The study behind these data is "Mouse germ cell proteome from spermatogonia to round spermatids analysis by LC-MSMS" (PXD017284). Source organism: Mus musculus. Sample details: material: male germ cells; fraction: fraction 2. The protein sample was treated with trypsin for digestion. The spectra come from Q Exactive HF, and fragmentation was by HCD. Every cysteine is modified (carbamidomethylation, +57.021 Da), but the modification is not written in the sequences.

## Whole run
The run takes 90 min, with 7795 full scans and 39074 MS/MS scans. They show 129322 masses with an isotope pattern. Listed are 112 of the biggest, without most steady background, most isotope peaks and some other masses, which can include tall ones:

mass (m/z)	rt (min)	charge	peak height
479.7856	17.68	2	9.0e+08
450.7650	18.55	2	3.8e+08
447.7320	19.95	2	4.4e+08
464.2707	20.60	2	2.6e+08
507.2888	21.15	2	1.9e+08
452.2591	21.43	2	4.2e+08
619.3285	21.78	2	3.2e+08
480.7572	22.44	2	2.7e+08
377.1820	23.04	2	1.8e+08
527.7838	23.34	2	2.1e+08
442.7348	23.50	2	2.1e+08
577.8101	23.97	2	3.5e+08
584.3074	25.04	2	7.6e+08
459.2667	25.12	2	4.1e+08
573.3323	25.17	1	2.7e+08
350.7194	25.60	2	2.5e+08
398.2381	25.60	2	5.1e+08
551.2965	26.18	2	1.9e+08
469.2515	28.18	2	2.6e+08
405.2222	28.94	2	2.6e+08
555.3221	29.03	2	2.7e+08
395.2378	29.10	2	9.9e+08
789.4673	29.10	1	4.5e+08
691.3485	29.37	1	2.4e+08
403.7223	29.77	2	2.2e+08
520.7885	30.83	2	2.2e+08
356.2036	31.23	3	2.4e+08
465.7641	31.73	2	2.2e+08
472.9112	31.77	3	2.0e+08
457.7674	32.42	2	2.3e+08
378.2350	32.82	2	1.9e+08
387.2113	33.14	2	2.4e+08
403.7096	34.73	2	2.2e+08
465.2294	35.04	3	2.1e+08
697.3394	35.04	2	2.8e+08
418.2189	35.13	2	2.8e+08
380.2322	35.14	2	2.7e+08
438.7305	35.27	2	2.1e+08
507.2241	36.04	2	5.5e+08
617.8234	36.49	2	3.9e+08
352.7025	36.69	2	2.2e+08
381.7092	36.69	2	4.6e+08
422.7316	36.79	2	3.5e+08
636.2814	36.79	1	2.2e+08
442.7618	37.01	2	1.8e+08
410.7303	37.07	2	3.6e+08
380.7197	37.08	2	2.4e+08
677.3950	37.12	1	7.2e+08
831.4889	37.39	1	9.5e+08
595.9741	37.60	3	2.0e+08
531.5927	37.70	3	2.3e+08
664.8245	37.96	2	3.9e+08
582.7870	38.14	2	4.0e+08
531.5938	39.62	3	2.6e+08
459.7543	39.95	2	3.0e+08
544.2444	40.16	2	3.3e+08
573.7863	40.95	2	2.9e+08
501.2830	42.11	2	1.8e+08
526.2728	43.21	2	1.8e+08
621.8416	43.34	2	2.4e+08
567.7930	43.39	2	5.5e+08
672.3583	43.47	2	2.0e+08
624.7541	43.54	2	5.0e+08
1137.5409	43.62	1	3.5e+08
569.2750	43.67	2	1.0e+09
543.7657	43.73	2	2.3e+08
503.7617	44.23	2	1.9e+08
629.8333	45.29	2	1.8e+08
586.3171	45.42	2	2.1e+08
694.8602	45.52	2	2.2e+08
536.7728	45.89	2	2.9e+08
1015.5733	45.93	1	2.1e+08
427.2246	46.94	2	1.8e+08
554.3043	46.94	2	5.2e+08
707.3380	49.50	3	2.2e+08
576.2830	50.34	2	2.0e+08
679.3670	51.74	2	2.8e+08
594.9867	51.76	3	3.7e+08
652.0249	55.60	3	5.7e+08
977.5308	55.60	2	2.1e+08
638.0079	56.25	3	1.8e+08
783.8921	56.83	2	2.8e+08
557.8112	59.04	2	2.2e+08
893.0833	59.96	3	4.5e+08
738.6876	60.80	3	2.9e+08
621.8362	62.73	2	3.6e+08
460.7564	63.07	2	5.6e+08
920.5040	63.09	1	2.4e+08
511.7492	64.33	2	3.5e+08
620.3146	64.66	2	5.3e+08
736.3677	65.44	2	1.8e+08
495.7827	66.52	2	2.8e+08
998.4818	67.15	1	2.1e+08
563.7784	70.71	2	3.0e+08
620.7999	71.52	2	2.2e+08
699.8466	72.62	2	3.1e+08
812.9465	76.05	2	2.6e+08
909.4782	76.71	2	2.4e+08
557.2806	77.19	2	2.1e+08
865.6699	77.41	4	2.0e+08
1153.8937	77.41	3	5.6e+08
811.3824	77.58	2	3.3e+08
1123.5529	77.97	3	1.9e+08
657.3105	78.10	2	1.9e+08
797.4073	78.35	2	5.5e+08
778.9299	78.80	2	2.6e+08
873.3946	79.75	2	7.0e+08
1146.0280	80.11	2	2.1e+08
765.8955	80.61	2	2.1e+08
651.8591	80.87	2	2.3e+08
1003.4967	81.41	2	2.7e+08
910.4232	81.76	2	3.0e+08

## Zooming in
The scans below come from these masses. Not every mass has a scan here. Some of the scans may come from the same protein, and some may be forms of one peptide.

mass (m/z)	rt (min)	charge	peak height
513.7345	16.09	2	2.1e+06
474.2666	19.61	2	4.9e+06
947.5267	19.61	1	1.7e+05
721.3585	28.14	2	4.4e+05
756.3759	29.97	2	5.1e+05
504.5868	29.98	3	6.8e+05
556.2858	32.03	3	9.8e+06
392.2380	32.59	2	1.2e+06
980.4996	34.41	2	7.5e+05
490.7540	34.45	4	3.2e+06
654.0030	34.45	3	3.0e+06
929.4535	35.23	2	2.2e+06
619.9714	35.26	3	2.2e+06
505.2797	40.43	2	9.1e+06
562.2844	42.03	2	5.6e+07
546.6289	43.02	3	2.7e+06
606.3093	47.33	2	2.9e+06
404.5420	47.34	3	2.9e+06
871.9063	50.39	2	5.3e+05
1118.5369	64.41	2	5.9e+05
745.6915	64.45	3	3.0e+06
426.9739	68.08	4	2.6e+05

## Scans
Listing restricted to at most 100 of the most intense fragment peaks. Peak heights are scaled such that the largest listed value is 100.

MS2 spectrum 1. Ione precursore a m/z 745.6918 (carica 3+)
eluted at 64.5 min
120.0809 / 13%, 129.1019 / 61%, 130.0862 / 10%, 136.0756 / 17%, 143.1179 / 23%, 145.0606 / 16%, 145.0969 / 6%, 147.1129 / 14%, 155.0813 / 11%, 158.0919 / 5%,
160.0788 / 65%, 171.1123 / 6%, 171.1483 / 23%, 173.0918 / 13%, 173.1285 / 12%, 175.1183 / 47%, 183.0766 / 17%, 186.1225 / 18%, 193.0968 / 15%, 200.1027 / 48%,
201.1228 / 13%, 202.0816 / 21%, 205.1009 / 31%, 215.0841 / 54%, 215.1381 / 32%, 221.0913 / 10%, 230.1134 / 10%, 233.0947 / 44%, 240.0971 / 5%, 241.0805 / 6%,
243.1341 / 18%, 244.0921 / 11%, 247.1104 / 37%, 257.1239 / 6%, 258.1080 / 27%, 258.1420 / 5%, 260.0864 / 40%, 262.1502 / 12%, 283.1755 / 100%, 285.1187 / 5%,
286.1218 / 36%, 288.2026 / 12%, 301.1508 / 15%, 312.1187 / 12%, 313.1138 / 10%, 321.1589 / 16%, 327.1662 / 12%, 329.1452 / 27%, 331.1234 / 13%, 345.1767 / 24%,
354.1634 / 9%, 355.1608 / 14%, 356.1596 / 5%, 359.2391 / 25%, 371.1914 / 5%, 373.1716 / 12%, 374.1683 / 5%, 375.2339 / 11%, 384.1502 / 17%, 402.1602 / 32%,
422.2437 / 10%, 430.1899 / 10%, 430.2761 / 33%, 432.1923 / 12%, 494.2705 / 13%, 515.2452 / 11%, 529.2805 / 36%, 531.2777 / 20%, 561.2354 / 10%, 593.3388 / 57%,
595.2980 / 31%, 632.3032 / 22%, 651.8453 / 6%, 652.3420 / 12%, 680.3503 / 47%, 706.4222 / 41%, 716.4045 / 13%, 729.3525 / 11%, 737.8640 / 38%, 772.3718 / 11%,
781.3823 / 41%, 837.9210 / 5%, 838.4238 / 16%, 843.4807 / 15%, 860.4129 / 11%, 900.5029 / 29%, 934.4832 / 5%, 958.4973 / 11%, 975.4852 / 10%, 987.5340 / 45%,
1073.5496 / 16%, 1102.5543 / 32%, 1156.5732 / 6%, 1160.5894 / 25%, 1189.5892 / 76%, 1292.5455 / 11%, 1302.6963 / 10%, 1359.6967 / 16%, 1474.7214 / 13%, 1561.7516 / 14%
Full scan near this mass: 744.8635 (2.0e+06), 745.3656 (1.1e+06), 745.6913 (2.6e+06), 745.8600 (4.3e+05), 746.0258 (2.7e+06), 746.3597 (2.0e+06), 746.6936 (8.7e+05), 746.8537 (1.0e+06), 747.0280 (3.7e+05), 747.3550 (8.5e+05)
Hits:
#1 MTAQELSN[Deamidated]GISDSGHLYAALR, 99%
Protein: Presequence protease, mitochondrial (Pitrm1, Q8K411)
Ion assignments:
| m/z | ion |
|---|---|
| 136.08 | immonium Y |
| 143.12 | GI-CO internal |
| 145.06 | SG internal |
| 145.10 | TA-CO internal |
| 155.08 | TA-H2O internal |
| 158.09 | y1-NH3+ |
| 171.11 | GI internal |
| 173.09 | TA internal |
| 173.13 | LS-CO internal |
| 175.12 | y1+ |
| 200.10 | AQ internal |
| 201.12 | LS internal |
| 205.10 | a2+ |
| 215.08 | b2-H2O+ |
| 215.14 | EL-CO internal |
| 230.11 | QE-CO internal |
| 233.09 | b2+ |
| 240.10 | QE-H2O internal |
| 243.13 | EL internal |
| 258.11 | QE internal |
| 258.14 | GIS internal |
| 260.09 | SN[Deamidated]G internal |
| 286.12 | b3-H2O+ |
| 288.20 | y2+ |
| 301.15 | TAQ internal |
| 329.15 | AQE internal |
| 359.24 | y3+ |
| 371.19 | QEL internal |
| 373.17 | LSN[Deamidated]G internal |
| 422.24 | y7++ |
| 430.19 | TAQE internal |
| 430.28 | y4+ |
| 432.19 | b4+ |
| 494.27 | y9++ |
| 561.24 | b5+ |
| 593.34 | y5+ |
| 595.30 | y11++ |
| 651.85 | y12++ |
| 680.35 | y13++ |
| 706.42 | y6+ |
| 729.35 | y14-NH3++ |
| 737.86 | y14++ |
| 772.37 | y15-H2O++ |
| 781.38 | y15++ |
| 837.92 | y16++ |
| 843.48 | y7+ |
| 900.50 | y8+ |
| 987.53 | y9+ |
| 1102.55 | y10+ |
| 1189.59 | y11+ |
| 1359.70 | y13+ |
| 1474.72 | y14+ |
| 1561.75 | y15+ |

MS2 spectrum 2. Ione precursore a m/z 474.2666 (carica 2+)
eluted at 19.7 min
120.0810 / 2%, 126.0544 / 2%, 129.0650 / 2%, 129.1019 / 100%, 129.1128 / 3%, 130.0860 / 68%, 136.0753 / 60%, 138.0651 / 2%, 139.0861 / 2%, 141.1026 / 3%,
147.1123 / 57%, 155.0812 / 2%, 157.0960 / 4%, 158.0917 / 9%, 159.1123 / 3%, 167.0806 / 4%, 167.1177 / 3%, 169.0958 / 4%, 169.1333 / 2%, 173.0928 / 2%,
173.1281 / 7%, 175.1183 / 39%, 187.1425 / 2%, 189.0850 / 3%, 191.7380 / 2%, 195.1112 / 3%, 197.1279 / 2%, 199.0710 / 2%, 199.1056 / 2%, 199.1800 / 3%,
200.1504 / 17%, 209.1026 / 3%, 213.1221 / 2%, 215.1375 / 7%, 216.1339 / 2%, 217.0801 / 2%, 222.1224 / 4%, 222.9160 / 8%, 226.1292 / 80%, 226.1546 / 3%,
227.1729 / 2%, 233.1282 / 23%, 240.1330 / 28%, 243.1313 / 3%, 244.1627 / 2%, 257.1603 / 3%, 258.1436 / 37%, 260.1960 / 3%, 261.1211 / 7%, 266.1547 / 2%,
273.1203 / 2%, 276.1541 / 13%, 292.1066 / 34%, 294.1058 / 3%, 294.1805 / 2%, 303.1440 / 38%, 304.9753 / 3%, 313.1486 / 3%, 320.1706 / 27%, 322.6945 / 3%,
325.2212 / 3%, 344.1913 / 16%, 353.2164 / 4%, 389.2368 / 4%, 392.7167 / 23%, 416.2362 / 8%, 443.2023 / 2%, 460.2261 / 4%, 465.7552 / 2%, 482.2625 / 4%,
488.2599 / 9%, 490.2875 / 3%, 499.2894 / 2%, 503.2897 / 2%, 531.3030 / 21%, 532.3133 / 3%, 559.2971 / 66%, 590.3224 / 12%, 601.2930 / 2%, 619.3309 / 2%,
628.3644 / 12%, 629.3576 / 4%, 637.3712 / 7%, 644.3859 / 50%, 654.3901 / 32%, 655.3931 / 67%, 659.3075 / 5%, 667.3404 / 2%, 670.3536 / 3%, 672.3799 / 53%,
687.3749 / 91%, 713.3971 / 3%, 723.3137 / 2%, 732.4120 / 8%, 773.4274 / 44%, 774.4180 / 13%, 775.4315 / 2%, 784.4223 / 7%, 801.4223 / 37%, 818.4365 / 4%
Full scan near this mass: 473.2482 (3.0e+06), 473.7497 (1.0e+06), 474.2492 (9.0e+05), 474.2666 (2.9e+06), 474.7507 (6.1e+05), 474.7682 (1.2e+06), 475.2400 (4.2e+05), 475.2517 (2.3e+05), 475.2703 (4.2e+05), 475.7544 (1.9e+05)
Hits:
#1 YRPAALEK, 99%
Protein: Ubiquitin carboxyl-terminal hydrolase 34 (Usp34, Q6ZQ93)
Ion assignments:
| m/z | ion |
|---|---|
| 129.10 | y1-H2O+ |
| 129.11 | immonium R |
| 130.09 | y1-NH3+ |
| 136.08 | immonium Y |
| 147.11 | y1+ |
| 240.13 | PAA internal |
| 258.14 | y2-H2O+ |
| 276.15 | y2+ |
| 303.14 | b2-NH3+ |
| 320.17 | b2+ |
| 353.22 | PAAL internal |
| 389.24 | y3+ |
| 465.76 | precursor-NH3++ |
| 482.26 | PAALE internal |
| 488.26 | b4+ |
| 531.30 | a5+ |
| 559.30 | b5+ |
| 628.36 | y6+ |
| 644.39 | a6+ |
| 672.38 | b6+ |
| 773.43 | a7+ |
| 801.42 | b7+ |

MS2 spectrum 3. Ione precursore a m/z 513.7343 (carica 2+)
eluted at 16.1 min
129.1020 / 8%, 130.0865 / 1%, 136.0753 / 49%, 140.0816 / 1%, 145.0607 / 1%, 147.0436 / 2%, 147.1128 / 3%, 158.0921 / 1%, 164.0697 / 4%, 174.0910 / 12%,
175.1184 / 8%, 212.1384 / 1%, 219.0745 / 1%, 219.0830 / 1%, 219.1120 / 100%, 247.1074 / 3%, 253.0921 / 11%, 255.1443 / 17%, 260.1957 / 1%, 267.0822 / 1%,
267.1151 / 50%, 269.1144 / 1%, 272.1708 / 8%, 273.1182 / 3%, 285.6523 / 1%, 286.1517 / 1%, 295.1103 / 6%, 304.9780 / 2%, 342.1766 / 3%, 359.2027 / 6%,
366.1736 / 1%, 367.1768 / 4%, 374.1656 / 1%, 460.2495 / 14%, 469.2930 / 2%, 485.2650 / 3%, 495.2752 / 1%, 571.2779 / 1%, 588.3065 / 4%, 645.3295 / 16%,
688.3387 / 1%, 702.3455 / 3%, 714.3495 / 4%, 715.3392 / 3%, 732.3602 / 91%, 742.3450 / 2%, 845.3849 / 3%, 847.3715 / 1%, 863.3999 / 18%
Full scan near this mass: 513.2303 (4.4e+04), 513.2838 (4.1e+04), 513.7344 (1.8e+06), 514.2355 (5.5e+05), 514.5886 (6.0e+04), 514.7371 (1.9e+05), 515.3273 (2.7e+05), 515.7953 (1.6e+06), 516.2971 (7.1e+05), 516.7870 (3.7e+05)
Hits:
#1 YMSGQTSPR, 99%
Protein: Rab5 GDP/GTP exchange factor (Rabgef1, Q9JM13)
Ion assignments:
| m/z | ion |
|---|---|
| 136.08 | immonium Y |
| 145.06 | SG internal |
| 158.09 | y1-NH3+ |
| 175.12 | y1+ |
| 255.14 | y2-NH3+ |
| 267.12 | a2+ |
| 272.17 | y2+ |
| 273.12 | SGQ internal |
| 285.65 | y5-H2O++ |
| 295.11 | b2+ |
| 342.18 | y3-NH3+ |
| 359.20 | y3+ |
| 374.17 | SGQT internal |
| 460.25 | y4+ |
| 571.28 | y5-NH3+ |
| 588.31 | y5+ |
| 645.33 | y6+ |
| 714.35 | y7-H2O+ |
| 715.34 | y7-NH3+ |
| 732.36 | y7+ |
| 845.38 | y8-H2O+ |
| 863.40 | y8+ |

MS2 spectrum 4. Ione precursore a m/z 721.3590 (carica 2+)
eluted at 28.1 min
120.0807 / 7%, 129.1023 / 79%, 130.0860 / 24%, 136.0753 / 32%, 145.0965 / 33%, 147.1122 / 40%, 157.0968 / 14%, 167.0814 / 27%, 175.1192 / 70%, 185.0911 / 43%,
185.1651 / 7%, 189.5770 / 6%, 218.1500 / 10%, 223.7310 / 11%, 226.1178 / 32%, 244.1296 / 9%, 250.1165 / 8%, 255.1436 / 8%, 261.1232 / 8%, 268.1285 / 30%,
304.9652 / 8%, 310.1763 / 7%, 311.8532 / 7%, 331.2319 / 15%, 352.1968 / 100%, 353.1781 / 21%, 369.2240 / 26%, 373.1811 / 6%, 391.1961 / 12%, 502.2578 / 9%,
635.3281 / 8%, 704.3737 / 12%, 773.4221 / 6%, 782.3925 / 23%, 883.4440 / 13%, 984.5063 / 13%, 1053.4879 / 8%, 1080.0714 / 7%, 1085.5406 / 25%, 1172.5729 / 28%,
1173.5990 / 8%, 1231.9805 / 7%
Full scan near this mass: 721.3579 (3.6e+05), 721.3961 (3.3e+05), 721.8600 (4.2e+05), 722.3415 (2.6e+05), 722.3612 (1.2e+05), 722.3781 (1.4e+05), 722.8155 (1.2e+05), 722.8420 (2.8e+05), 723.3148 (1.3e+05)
Hits:
#1 TAPSTTTSSNYLAK, 99%
Protein: Ubinuclein-2 (Ubn2, Q80WC1)
Ion assignments:
| m/z | ion |
|---|---|
| 129.10 | y1-H2O+ |
| 130.09 | y1-NH3+ |
| 136.08 | immonium Y |
| 145.10 | a2+ |
| 147.11 | y1+ |
| 218.15 | y2+ |
| 331.23 | y3+ |
| 391.20 | NYL internal |
| 635.33 | y12++ |
| 782.39 | y7+ |
| 883.44 | y8+ |
| 984.51 | y9+ |
| 1085.54 | y10+ |
| 1172.57 | y11+ |

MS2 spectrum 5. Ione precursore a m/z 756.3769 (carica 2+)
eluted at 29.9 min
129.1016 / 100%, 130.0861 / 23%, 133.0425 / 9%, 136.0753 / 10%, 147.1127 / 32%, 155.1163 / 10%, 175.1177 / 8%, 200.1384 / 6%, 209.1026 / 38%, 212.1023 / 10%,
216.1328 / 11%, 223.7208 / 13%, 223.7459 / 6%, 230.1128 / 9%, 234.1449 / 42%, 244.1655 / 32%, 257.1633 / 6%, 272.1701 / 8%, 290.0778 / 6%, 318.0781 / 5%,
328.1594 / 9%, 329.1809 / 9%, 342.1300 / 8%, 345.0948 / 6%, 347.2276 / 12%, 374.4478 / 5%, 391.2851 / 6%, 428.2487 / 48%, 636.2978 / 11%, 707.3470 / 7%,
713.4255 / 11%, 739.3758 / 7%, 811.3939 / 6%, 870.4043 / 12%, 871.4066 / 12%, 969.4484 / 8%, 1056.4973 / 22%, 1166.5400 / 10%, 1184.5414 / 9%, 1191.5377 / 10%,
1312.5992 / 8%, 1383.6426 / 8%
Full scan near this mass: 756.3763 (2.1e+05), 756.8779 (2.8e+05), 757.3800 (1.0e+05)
Hits:
#1 KAGAQSVYACELSK, 99%
Protein: Protein arginine N-methyltransferase 9 (Prmt9, Q3U3W5)
Ion assignments:
| m/z | ion |
|---|---|
| 129.10 | y1-H2O+ |
| 130.09 | y1-NH3+ |
| 133.04 | immonium C(cam) |
| 136.08 | immonium Y |
| 147.11 | y1+ |
| 200.14 | b2+ |
| 216.13 | y2-H2O+ |
| 234.14 | y2+ |
| 257.16 | b3+ |
| 328.16 | AGAQ internal |
| 347.23 | y3+ |
| 636.30 | y5+ |
| 707.35 | y6+ |
| 870.40 | y7+ |
| 871.41 | y7+ iso1 |
| 1056.50 | y9+ |
| 1166.54 | y10-H2O+ |
| 1184.54 | y10+ |
| 1312.60 | y12+ |
| 1383.64 | y13+ |

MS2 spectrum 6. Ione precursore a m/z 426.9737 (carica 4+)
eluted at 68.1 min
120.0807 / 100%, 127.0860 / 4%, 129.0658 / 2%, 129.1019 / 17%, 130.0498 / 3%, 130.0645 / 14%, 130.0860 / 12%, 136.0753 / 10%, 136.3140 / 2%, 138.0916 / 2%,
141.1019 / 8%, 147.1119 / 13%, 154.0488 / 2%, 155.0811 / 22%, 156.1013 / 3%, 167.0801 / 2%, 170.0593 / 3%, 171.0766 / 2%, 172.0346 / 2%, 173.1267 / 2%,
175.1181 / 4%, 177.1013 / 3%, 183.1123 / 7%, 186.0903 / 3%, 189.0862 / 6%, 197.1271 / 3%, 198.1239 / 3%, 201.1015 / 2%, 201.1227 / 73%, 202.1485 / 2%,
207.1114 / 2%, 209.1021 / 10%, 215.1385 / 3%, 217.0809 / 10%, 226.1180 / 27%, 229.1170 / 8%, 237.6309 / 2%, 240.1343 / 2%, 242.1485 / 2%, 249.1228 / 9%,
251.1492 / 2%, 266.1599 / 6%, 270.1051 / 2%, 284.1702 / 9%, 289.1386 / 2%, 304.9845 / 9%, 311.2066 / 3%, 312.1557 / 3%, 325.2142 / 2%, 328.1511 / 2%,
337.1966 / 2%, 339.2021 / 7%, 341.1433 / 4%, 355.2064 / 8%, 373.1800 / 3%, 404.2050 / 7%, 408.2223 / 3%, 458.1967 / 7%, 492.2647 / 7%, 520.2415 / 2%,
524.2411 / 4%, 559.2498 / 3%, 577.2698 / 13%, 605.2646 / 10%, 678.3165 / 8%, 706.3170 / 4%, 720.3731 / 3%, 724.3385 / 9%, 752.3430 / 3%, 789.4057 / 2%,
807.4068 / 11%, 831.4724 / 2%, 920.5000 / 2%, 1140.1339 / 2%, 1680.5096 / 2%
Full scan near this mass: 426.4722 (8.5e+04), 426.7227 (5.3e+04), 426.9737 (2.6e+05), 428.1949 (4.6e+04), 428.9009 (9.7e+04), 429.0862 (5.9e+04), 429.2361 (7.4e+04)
Hits: no reliable match

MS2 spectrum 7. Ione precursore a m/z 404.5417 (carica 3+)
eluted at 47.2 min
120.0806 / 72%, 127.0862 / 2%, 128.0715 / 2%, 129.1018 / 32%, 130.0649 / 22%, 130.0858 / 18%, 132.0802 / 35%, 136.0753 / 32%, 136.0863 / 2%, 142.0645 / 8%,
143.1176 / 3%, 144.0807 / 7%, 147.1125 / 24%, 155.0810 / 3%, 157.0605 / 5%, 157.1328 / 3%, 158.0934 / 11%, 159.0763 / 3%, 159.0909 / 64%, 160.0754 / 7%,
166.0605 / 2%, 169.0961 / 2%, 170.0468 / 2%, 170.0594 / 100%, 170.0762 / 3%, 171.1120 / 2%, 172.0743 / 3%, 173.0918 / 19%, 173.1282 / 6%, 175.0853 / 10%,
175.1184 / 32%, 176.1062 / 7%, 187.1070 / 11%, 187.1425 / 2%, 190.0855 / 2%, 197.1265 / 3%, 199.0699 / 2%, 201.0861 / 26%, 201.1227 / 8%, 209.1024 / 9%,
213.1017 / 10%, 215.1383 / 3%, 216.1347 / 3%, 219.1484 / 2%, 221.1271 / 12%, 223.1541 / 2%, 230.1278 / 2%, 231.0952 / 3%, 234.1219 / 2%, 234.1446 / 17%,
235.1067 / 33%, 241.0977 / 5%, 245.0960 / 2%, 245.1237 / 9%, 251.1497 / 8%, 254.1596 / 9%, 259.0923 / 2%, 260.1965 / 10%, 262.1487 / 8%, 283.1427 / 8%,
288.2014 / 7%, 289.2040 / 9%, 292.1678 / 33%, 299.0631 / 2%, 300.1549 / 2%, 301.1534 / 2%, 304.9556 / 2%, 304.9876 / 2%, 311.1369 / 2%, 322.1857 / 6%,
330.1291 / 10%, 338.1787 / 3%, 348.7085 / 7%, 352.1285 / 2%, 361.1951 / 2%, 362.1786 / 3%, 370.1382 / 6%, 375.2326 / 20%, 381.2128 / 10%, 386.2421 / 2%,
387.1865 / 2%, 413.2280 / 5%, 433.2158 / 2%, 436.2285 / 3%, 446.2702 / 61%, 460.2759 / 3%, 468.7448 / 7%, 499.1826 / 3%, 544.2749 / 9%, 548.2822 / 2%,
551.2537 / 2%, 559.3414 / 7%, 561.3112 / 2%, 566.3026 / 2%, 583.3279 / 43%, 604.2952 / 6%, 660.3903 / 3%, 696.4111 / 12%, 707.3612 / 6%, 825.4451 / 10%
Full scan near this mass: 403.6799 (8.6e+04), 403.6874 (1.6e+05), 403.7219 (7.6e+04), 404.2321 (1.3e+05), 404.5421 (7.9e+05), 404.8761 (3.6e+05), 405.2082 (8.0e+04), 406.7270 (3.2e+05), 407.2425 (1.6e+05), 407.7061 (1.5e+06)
Hits:
#1 WAEELHALSR, 99%
Protein: Protein arginine N-methyltransferase 9 (Prmt9, Q3U3W5)
Ion assignments:
| m/z | ion |
|---|---|
| 158.09 | y1-NH3+ |
| 159.09 | immonium W |
| 175.12 | y1+ |
| 230.13 | a2+ |
| 245.12 | y2-NH3+ |
| 262.15 | y2+ |
| 292.17 | y5++ |
| 322.19 | LHA internal |
| 330.13 | AEE internal |
| 348.71 | y6++ |
| 375.23 | y3+ |
| 413.23 | y7++ |
| 446.27 | y4+ |
| 468.74 | y8-H2O++ |
| 566.30 | y5-NH3+ |
| 583.33 | y5+ |
| 696.41 | y6+ |
| 825.45 | y7+ |

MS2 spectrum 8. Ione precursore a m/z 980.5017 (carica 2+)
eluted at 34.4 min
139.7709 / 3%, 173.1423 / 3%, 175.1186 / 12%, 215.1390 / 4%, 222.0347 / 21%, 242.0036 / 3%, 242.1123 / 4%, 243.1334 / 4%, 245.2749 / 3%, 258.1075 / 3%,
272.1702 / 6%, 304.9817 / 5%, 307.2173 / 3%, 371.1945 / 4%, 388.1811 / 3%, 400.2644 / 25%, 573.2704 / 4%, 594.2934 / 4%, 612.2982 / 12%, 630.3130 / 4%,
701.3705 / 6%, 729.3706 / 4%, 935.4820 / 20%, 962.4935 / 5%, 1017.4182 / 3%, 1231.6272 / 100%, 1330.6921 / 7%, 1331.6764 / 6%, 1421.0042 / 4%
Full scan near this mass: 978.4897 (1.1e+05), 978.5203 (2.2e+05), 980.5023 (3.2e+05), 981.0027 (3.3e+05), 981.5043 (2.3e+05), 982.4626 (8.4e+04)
Hits:
#1 LEQSTAVPAQPHWDKPR, 99%
Protein: Presequence protease, mitochondrial (Pitrm1, Q8K411)
Ion assignments:
| m/z | ion |
|---|---|
| 175.12 | y1+ |
| 215.14 | a2+ |
| 243.13 | b2+ |
| 258.11 | EQ internal |
| 272.17 | y2+ |
| 371.19 | b3+ |
| 388.18 | QSTA internal |
| 400.26 | y3+ |
| 612.30 | b6-H2O+ |
| 630.31 | b6+ |
| 701.37 | y5+ |
| 729.37 | b7+ |
| 935.48 | y7+ |
| 1231.63 | y10+ |
| 1330.69 | y11+ |

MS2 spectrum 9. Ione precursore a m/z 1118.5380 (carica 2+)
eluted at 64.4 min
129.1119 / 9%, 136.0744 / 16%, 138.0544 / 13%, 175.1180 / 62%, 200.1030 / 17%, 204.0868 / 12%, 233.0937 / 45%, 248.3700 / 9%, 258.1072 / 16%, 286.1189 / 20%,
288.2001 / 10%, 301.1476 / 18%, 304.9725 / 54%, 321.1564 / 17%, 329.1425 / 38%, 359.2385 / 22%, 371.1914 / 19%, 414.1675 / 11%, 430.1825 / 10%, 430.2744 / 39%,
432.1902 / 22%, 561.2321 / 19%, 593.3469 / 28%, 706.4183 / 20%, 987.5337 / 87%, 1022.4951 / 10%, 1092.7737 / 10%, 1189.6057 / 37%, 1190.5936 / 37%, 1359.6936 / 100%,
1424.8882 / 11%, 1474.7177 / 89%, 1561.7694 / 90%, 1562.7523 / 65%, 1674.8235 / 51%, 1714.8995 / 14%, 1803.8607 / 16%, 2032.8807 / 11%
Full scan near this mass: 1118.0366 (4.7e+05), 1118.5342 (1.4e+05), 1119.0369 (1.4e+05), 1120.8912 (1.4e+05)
Hits:
#1 MTAQELSN[Deamidated]GISDSGHLYAALR as its M+1 isotope, 90%
Protein: Presequence protease, mitochondrial (Pitrm1, Q8K411)
Ion assignments:
| m/z | ion |
|---|---|
| 129.11 | immonium R |
| 136.07 | immonium Y |
| 175.12 | y1+ |
| 200.10 | AQ internal |
| 233.09 | b2+ |
| 258.11 | QE internal |
| 286.12 | b3-H2O+ |
| 288.20 | y2+ |
| 301.15 | TAQ internal |
| 329.14 | AQE internal |
| 359.24 | y3+ |
| 371.19 | QEL internal |
| 430.27 | y4+ |
| 432.19 | b4+ |
| 561.23 | b5+ |
| 593.35 | y5+ |
| 706.42 | y6+ |
| 987.53 | y9+ |
| 1189.61 | y11+ |
| 1359.69 | y13+ |
| 1474.72 | y14+ |
| 1561.77 | y15+ |
| 1674.82 | y16+ |
| 1803.86 | y17+ |

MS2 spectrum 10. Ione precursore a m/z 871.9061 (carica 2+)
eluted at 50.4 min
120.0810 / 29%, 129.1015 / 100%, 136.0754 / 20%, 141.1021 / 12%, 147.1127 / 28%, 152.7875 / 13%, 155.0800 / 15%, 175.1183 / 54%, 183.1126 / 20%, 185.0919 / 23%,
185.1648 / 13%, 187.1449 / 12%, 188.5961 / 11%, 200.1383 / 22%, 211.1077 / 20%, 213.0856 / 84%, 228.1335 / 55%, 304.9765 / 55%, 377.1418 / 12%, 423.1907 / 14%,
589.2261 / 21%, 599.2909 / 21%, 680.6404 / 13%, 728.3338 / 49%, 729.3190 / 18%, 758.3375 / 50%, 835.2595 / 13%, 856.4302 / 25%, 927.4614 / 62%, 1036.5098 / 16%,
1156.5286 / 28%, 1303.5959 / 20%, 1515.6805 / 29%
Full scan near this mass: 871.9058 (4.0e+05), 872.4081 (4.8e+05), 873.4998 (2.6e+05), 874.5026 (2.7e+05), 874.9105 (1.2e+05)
Hits:
#1 LNPDFNDAKENFYR, 99%
Protein: Protein arginine N-methyltransferase 9 (Prmt9, Q3U3W5)
Ion assignments:
| m/z | ion |
|---|---|
| 120.08 | immonium F |
| 136.08 | immonium Y |
| 175.12 | y1+ |
| 185.09 | PD-CO internal |
| 200.14 | a2+ |
| 211.11 | b2-NH3+ |
| 213.09 | PD internal |
| 228.13 | b2+ |
| 377.14 | DFN internal |
| 423.19 | b4-NH3+ |
| 589.23 | PDFND internal |
| 599.29 | y4+ |
| 728.33 | y5+ |
| 758.34 | y12++ |
| 856.43 | y6+ |
| 927.46 | y7+ |
| 1156.53 | y9+ |
| 1303.60 | y10+ |
| 1515.68 | y12+ |

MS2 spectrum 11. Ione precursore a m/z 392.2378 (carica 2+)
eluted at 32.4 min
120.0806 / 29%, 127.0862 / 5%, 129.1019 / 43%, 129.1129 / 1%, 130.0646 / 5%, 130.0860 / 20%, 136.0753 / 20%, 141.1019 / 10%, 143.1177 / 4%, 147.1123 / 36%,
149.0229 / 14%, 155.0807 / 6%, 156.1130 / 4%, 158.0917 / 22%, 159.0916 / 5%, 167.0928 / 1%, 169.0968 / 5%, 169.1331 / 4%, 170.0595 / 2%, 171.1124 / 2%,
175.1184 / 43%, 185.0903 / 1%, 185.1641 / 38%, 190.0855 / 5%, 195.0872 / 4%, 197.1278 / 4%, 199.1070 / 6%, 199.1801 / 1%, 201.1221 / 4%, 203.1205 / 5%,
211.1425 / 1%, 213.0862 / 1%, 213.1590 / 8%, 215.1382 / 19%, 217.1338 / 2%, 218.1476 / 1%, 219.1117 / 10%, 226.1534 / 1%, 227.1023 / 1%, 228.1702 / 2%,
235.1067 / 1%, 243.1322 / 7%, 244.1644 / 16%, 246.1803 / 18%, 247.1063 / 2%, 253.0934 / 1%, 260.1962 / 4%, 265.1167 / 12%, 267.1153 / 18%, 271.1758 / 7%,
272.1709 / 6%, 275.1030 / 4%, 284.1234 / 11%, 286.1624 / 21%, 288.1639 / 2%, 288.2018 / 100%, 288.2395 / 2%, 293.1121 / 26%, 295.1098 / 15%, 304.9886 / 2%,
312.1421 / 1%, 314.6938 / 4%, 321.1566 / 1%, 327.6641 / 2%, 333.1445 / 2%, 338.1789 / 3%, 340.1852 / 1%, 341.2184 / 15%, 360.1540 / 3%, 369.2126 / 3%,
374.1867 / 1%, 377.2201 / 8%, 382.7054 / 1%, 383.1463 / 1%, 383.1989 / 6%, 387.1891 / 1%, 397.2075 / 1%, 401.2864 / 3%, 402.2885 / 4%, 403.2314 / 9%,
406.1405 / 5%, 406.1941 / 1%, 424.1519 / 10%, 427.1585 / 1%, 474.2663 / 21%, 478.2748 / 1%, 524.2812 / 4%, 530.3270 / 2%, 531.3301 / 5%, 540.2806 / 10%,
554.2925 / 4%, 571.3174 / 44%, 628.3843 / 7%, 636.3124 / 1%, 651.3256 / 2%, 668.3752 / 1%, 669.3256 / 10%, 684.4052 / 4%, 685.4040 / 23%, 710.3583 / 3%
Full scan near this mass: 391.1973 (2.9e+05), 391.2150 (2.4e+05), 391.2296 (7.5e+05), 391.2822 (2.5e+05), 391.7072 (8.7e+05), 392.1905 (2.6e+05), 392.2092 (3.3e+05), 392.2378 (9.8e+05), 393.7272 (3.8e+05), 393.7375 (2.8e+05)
Hits:
#1 VLPADIR, 99%
Protein: tRNA pseudouridine(38/39) synthase (Pus3, Q9JI38)
Ion assignments:
| m/z | ion |
|---|---|
| 129.11 | immonium R |
| 158.09 | y1-NH3+ |
| 175.12 | y1+ |
| 185.16 | a2+ |
| 213.16 | b2+ |
| 271.18 | y2-NH3+ |
| 284.12 | PAD internal |
| 286.16 | y5++ |
| 288.20 | y2+ |
| 397.21 | LPAD internal |
| 403.23 | y3+ |
| 474.27 | y4+ |
| 554.29 | y5-NH3+ |
| 571.32 | y5+ |
| 684.41 | y6+ |

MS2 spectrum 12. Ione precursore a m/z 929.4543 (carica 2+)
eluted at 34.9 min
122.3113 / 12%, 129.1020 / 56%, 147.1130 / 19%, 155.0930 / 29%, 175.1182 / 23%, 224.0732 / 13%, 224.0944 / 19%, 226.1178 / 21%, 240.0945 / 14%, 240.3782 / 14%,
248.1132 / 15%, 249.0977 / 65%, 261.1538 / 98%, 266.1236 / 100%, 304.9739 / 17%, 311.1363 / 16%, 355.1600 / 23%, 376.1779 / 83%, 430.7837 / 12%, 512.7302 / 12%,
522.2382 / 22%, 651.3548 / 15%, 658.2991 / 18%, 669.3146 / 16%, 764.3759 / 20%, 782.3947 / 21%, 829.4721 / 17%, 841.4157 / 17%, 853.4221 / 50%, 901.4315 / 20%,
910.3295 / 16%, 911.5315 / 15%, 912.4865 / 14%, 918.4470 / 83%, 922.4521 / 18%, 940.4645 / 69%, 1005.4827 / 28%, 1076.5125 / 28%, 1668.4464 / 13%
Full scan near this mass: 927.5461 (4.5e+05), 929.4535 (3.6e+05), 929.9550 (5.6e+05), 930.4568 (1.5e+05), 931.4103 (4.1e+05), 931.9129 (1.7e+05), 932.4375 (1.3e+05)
Hits:
#1 HQQQFLASPGSSTIDNK, 99%
Protein: Exportin-4 (Xpo4, Q9ESJ0)
Ion assignments:
| m/z | ion |
|---|---|
| 129.10 | y1-H2O+ |
| 147.11 | y1+ |
| 248.11 | b2-H2O+ |
| 249.10 | b2-NH3+ |
| 261.15 | y2+ |
| 266.12 | b2+ |
| 376.18 | y3+ |
| 522.24 | b4+ |
| 669.31 | b5+ |
| 764.38 | y7+ |
| 782.39 | b6+ |
| 853.42 | b7+ |
| 901.43 | y9-NH3+ |
| 918.45 | y9+ |
| 922.45 | b8-H2O+ |
| 940.46 | b8+ |
| 1005.48 | y10+ |
| 1076.51 | y11+ |

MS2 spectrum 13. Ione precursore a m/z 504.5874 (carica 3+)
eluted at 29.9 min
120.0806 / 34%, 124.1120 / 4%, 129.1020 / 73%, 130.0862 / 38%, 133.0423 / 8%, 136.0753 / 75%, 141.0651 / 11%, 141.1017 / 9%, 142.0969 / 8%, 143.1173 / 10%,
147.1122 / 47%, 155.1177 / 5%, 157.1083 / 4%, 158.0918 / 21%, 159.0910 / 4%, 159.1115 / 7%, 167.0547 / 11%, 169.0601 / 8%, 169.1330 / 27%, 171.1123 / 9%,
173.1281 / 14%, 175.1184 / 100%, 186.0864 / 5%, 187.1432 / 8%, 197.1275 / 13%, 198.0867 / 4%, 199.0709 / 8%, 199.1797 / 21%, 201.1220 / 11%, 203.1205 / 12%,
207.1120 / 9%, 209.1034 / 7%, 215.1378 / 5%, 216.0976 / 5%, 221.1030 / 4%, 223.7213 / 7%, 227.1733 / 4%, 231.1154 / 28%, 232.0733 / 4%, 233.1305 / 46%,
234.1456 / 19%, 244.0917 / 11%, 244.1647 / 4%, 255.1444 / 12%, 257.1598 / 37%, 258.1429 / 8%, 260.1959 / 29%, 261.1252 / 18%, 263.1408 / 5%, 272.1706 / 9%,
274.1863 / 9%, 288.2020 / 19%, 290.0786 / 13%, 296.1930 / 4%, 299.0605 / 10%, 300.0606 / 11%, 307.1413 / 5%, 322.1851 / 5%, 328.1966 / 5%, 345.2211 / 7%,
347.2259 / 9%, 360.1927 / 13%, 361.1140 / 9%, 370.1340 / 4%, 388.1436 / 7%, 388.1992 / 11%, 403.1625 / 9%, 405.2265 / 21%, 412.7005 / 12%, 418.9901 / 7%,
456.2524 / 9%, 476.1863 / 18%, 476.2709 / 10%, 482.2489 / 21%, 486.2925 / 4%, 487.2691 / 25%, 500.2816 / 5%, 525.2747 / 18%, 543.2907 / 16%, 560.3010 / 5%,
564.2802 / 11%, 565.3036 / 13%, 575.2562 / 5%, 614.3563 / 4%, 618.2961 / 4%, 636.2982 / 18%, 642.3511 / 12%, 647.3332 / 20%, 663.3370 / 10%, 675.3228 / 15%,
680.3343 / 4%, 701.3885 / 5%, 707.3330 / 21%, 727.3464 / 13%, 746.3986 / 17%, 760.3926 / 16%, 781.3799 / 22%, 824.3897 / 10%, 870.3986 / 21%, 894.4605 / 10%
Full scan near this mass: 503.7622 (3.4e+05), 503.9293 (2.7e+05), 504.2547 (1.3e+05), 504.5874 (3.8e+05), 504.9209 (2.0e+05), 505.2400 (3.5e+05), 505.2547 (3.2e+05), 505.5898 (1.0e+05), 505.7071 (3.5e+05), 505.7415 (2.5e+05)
Same neutral mass as scan 5, at another charge and at about the same time. The peaks in common include scan 5's b3+, y1+, y2+, y3+, y5+, y6+ and y7+.
Hits:
#1 KAGAQSVYACELSK, 99%
Protein: Protein arginine N-methyltransferase 9 (Prmt9, Q3U3W5)
Ion assignments:
| m/z | ion |
|---|---|
| 120.08 | b3-H2O++ |
| 129.10 | y1-H2O+ |
| 130.09 | y1-NH3+ |
| 133.04 | immonium C(cam) |
| 136.08 | immonium Y |
| 147.11 | y1+ |
| 234.15 | y2+ |
| 257.16 | b3+ |
| 263.14 | b6-H2O++ |
| 328.20 | b4+ |
| 347.23 | y3+ |
| 361.11 | ACE internal |
| 403.16 | CEL internal |
| 456.25 | b5+ |
| 476.27 | y4+ |
| 525.27 | b6-H2O+ |
| 543.29 | b6+ |
| 614.36 | a7+ |
| 618.30 | y5-H2O+ |
| 636.30 | y5+ |
| 642.35 | b7+ |
| 707.33 | y6+ |
| 870.40 | y7+ |

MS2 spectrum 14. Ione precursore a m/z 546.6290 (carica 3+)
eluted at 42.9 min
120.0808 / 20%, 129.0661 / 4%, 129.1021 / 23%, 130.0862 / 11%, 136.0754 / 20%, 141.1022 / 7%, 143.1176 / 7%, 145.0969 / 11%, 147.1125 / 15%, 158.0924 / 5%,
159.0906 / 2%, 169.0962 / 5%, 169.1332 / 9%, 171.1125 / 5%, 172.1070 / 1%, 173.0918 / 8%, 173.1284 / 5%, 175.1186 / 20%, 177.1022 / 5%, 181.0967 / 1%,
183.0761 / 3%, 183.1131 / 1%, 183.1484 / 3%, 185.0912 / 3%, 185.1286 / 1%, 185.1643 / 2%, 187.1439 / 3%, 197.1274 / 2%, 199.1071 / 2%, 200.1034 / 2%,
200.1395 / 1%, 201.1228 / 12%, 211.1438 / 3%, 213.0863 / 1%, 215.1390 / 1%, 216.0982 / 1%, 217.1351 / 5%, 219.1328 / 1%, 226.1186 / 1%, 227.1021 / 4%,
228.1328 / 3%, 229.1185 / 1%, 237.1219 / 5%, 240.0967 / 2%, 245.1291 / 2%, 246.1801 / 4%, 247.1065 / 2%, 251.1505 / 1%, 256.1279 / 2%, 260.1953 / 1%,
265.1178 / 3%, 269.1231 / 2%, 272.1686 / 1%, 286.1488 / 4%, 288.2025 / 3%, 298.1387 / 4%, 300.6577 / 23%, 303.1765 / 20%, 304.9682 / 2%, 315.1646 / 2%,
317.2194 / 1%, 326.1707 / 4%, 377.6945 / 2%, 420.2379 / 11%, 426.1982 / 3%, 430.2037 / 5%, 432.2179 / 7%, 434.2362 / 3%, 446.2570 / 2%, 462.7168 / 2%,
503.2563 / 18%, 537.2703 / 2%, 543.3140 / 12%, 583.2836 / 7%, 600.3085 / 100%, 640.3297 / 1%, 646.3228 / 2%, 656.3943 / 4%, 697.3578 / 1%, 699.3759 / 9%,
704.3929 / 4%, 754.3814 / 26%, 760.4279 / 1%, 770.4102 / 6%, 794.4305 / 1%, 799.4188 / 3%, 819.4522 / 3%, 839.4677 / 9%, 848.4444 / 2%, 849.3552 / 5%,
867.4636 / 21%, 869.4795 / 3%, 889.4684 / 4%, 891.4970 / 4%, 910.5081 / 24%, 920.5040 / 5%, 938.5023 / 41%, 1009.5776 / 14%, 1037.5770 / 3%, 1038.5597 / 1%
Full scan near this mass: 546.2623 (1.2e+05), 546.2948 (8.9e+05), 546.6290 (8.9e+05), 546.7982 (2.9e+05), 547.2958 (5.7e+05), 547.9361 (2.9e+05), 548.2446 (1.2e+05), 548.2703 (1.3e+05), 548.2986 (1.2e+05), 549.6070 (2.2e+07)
Hits: no reliable match

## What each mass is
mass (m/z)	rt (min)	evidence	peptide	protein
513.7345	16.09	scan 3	YMSGQTSPR	Rabgef1
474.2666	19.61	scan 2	YRPAALEK	Usp34
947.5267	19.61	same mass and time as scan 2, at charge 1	YRPAALEK	Usp34
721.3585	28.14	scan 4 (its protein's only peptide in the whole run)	TAPSTTTSSNYLAK	Ubn2 (rests on one peptide)
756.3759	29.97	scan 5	KAGAQSVYACELSK	Prmt9
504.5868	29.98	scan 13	KAGAQSVYACELSK	Prmt9
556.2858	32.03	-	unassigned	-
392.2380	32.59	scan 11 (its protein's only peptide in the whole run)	VLPADIR	Pus3 (rests on one peptide)
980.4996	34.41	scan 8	LEQSTAVPAQPHWDKPR	Pitrm1
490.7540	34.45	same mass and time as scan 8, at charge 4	LEQSTAVPAQPHWDKPR	Pitrm1
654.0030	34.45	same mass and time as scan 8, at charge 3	LEQSTAVPAQPHWDKPR	Pitrm1
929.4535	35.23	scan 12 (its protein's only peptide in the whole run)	HQQQFLASPGSSTIDNK	Xpo4 (rests on one peptide)
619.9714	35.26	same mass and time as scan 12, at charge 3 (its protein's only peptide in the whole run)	HQQQFLASPGSSTIDNK	Xpo4 (rests on one peptide)
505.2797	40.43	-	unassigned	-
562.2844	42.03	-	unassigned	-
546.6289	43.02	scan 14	unassigned	-
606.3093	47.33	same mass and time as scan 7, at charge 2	WAEELHALSR	Prmt9
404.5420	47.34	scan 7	WAEELHALSR	Prmt9
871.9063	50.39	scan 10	LNPDFNDAKENFYR	Prmt9
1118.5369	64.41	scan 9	MTAQELSN[Deamidated]GISDSGHLYAALR as its M+1 isotope	Pitrm1
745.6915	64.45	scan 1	MTAQELSN[Deamidated]GISDSGHLYAALR	Pitrm1
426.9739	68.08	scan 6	unassigned	-

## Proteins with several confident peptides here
- Scans 1, 8 and 9: 2 peptides of Presequence protease, mitochondrial (Pitrm1, Q8K411). These scans cover residues 291-307 and 705-725 of its 1036 residues.
- Scans 5, 7, 10 and 13: 3 peptides of Protein arginine N-methyltransferase 9 (Prmt9, Q3U3W5). These scans cover residues 73-82, 130-143 and 197-210 of its 846 residues.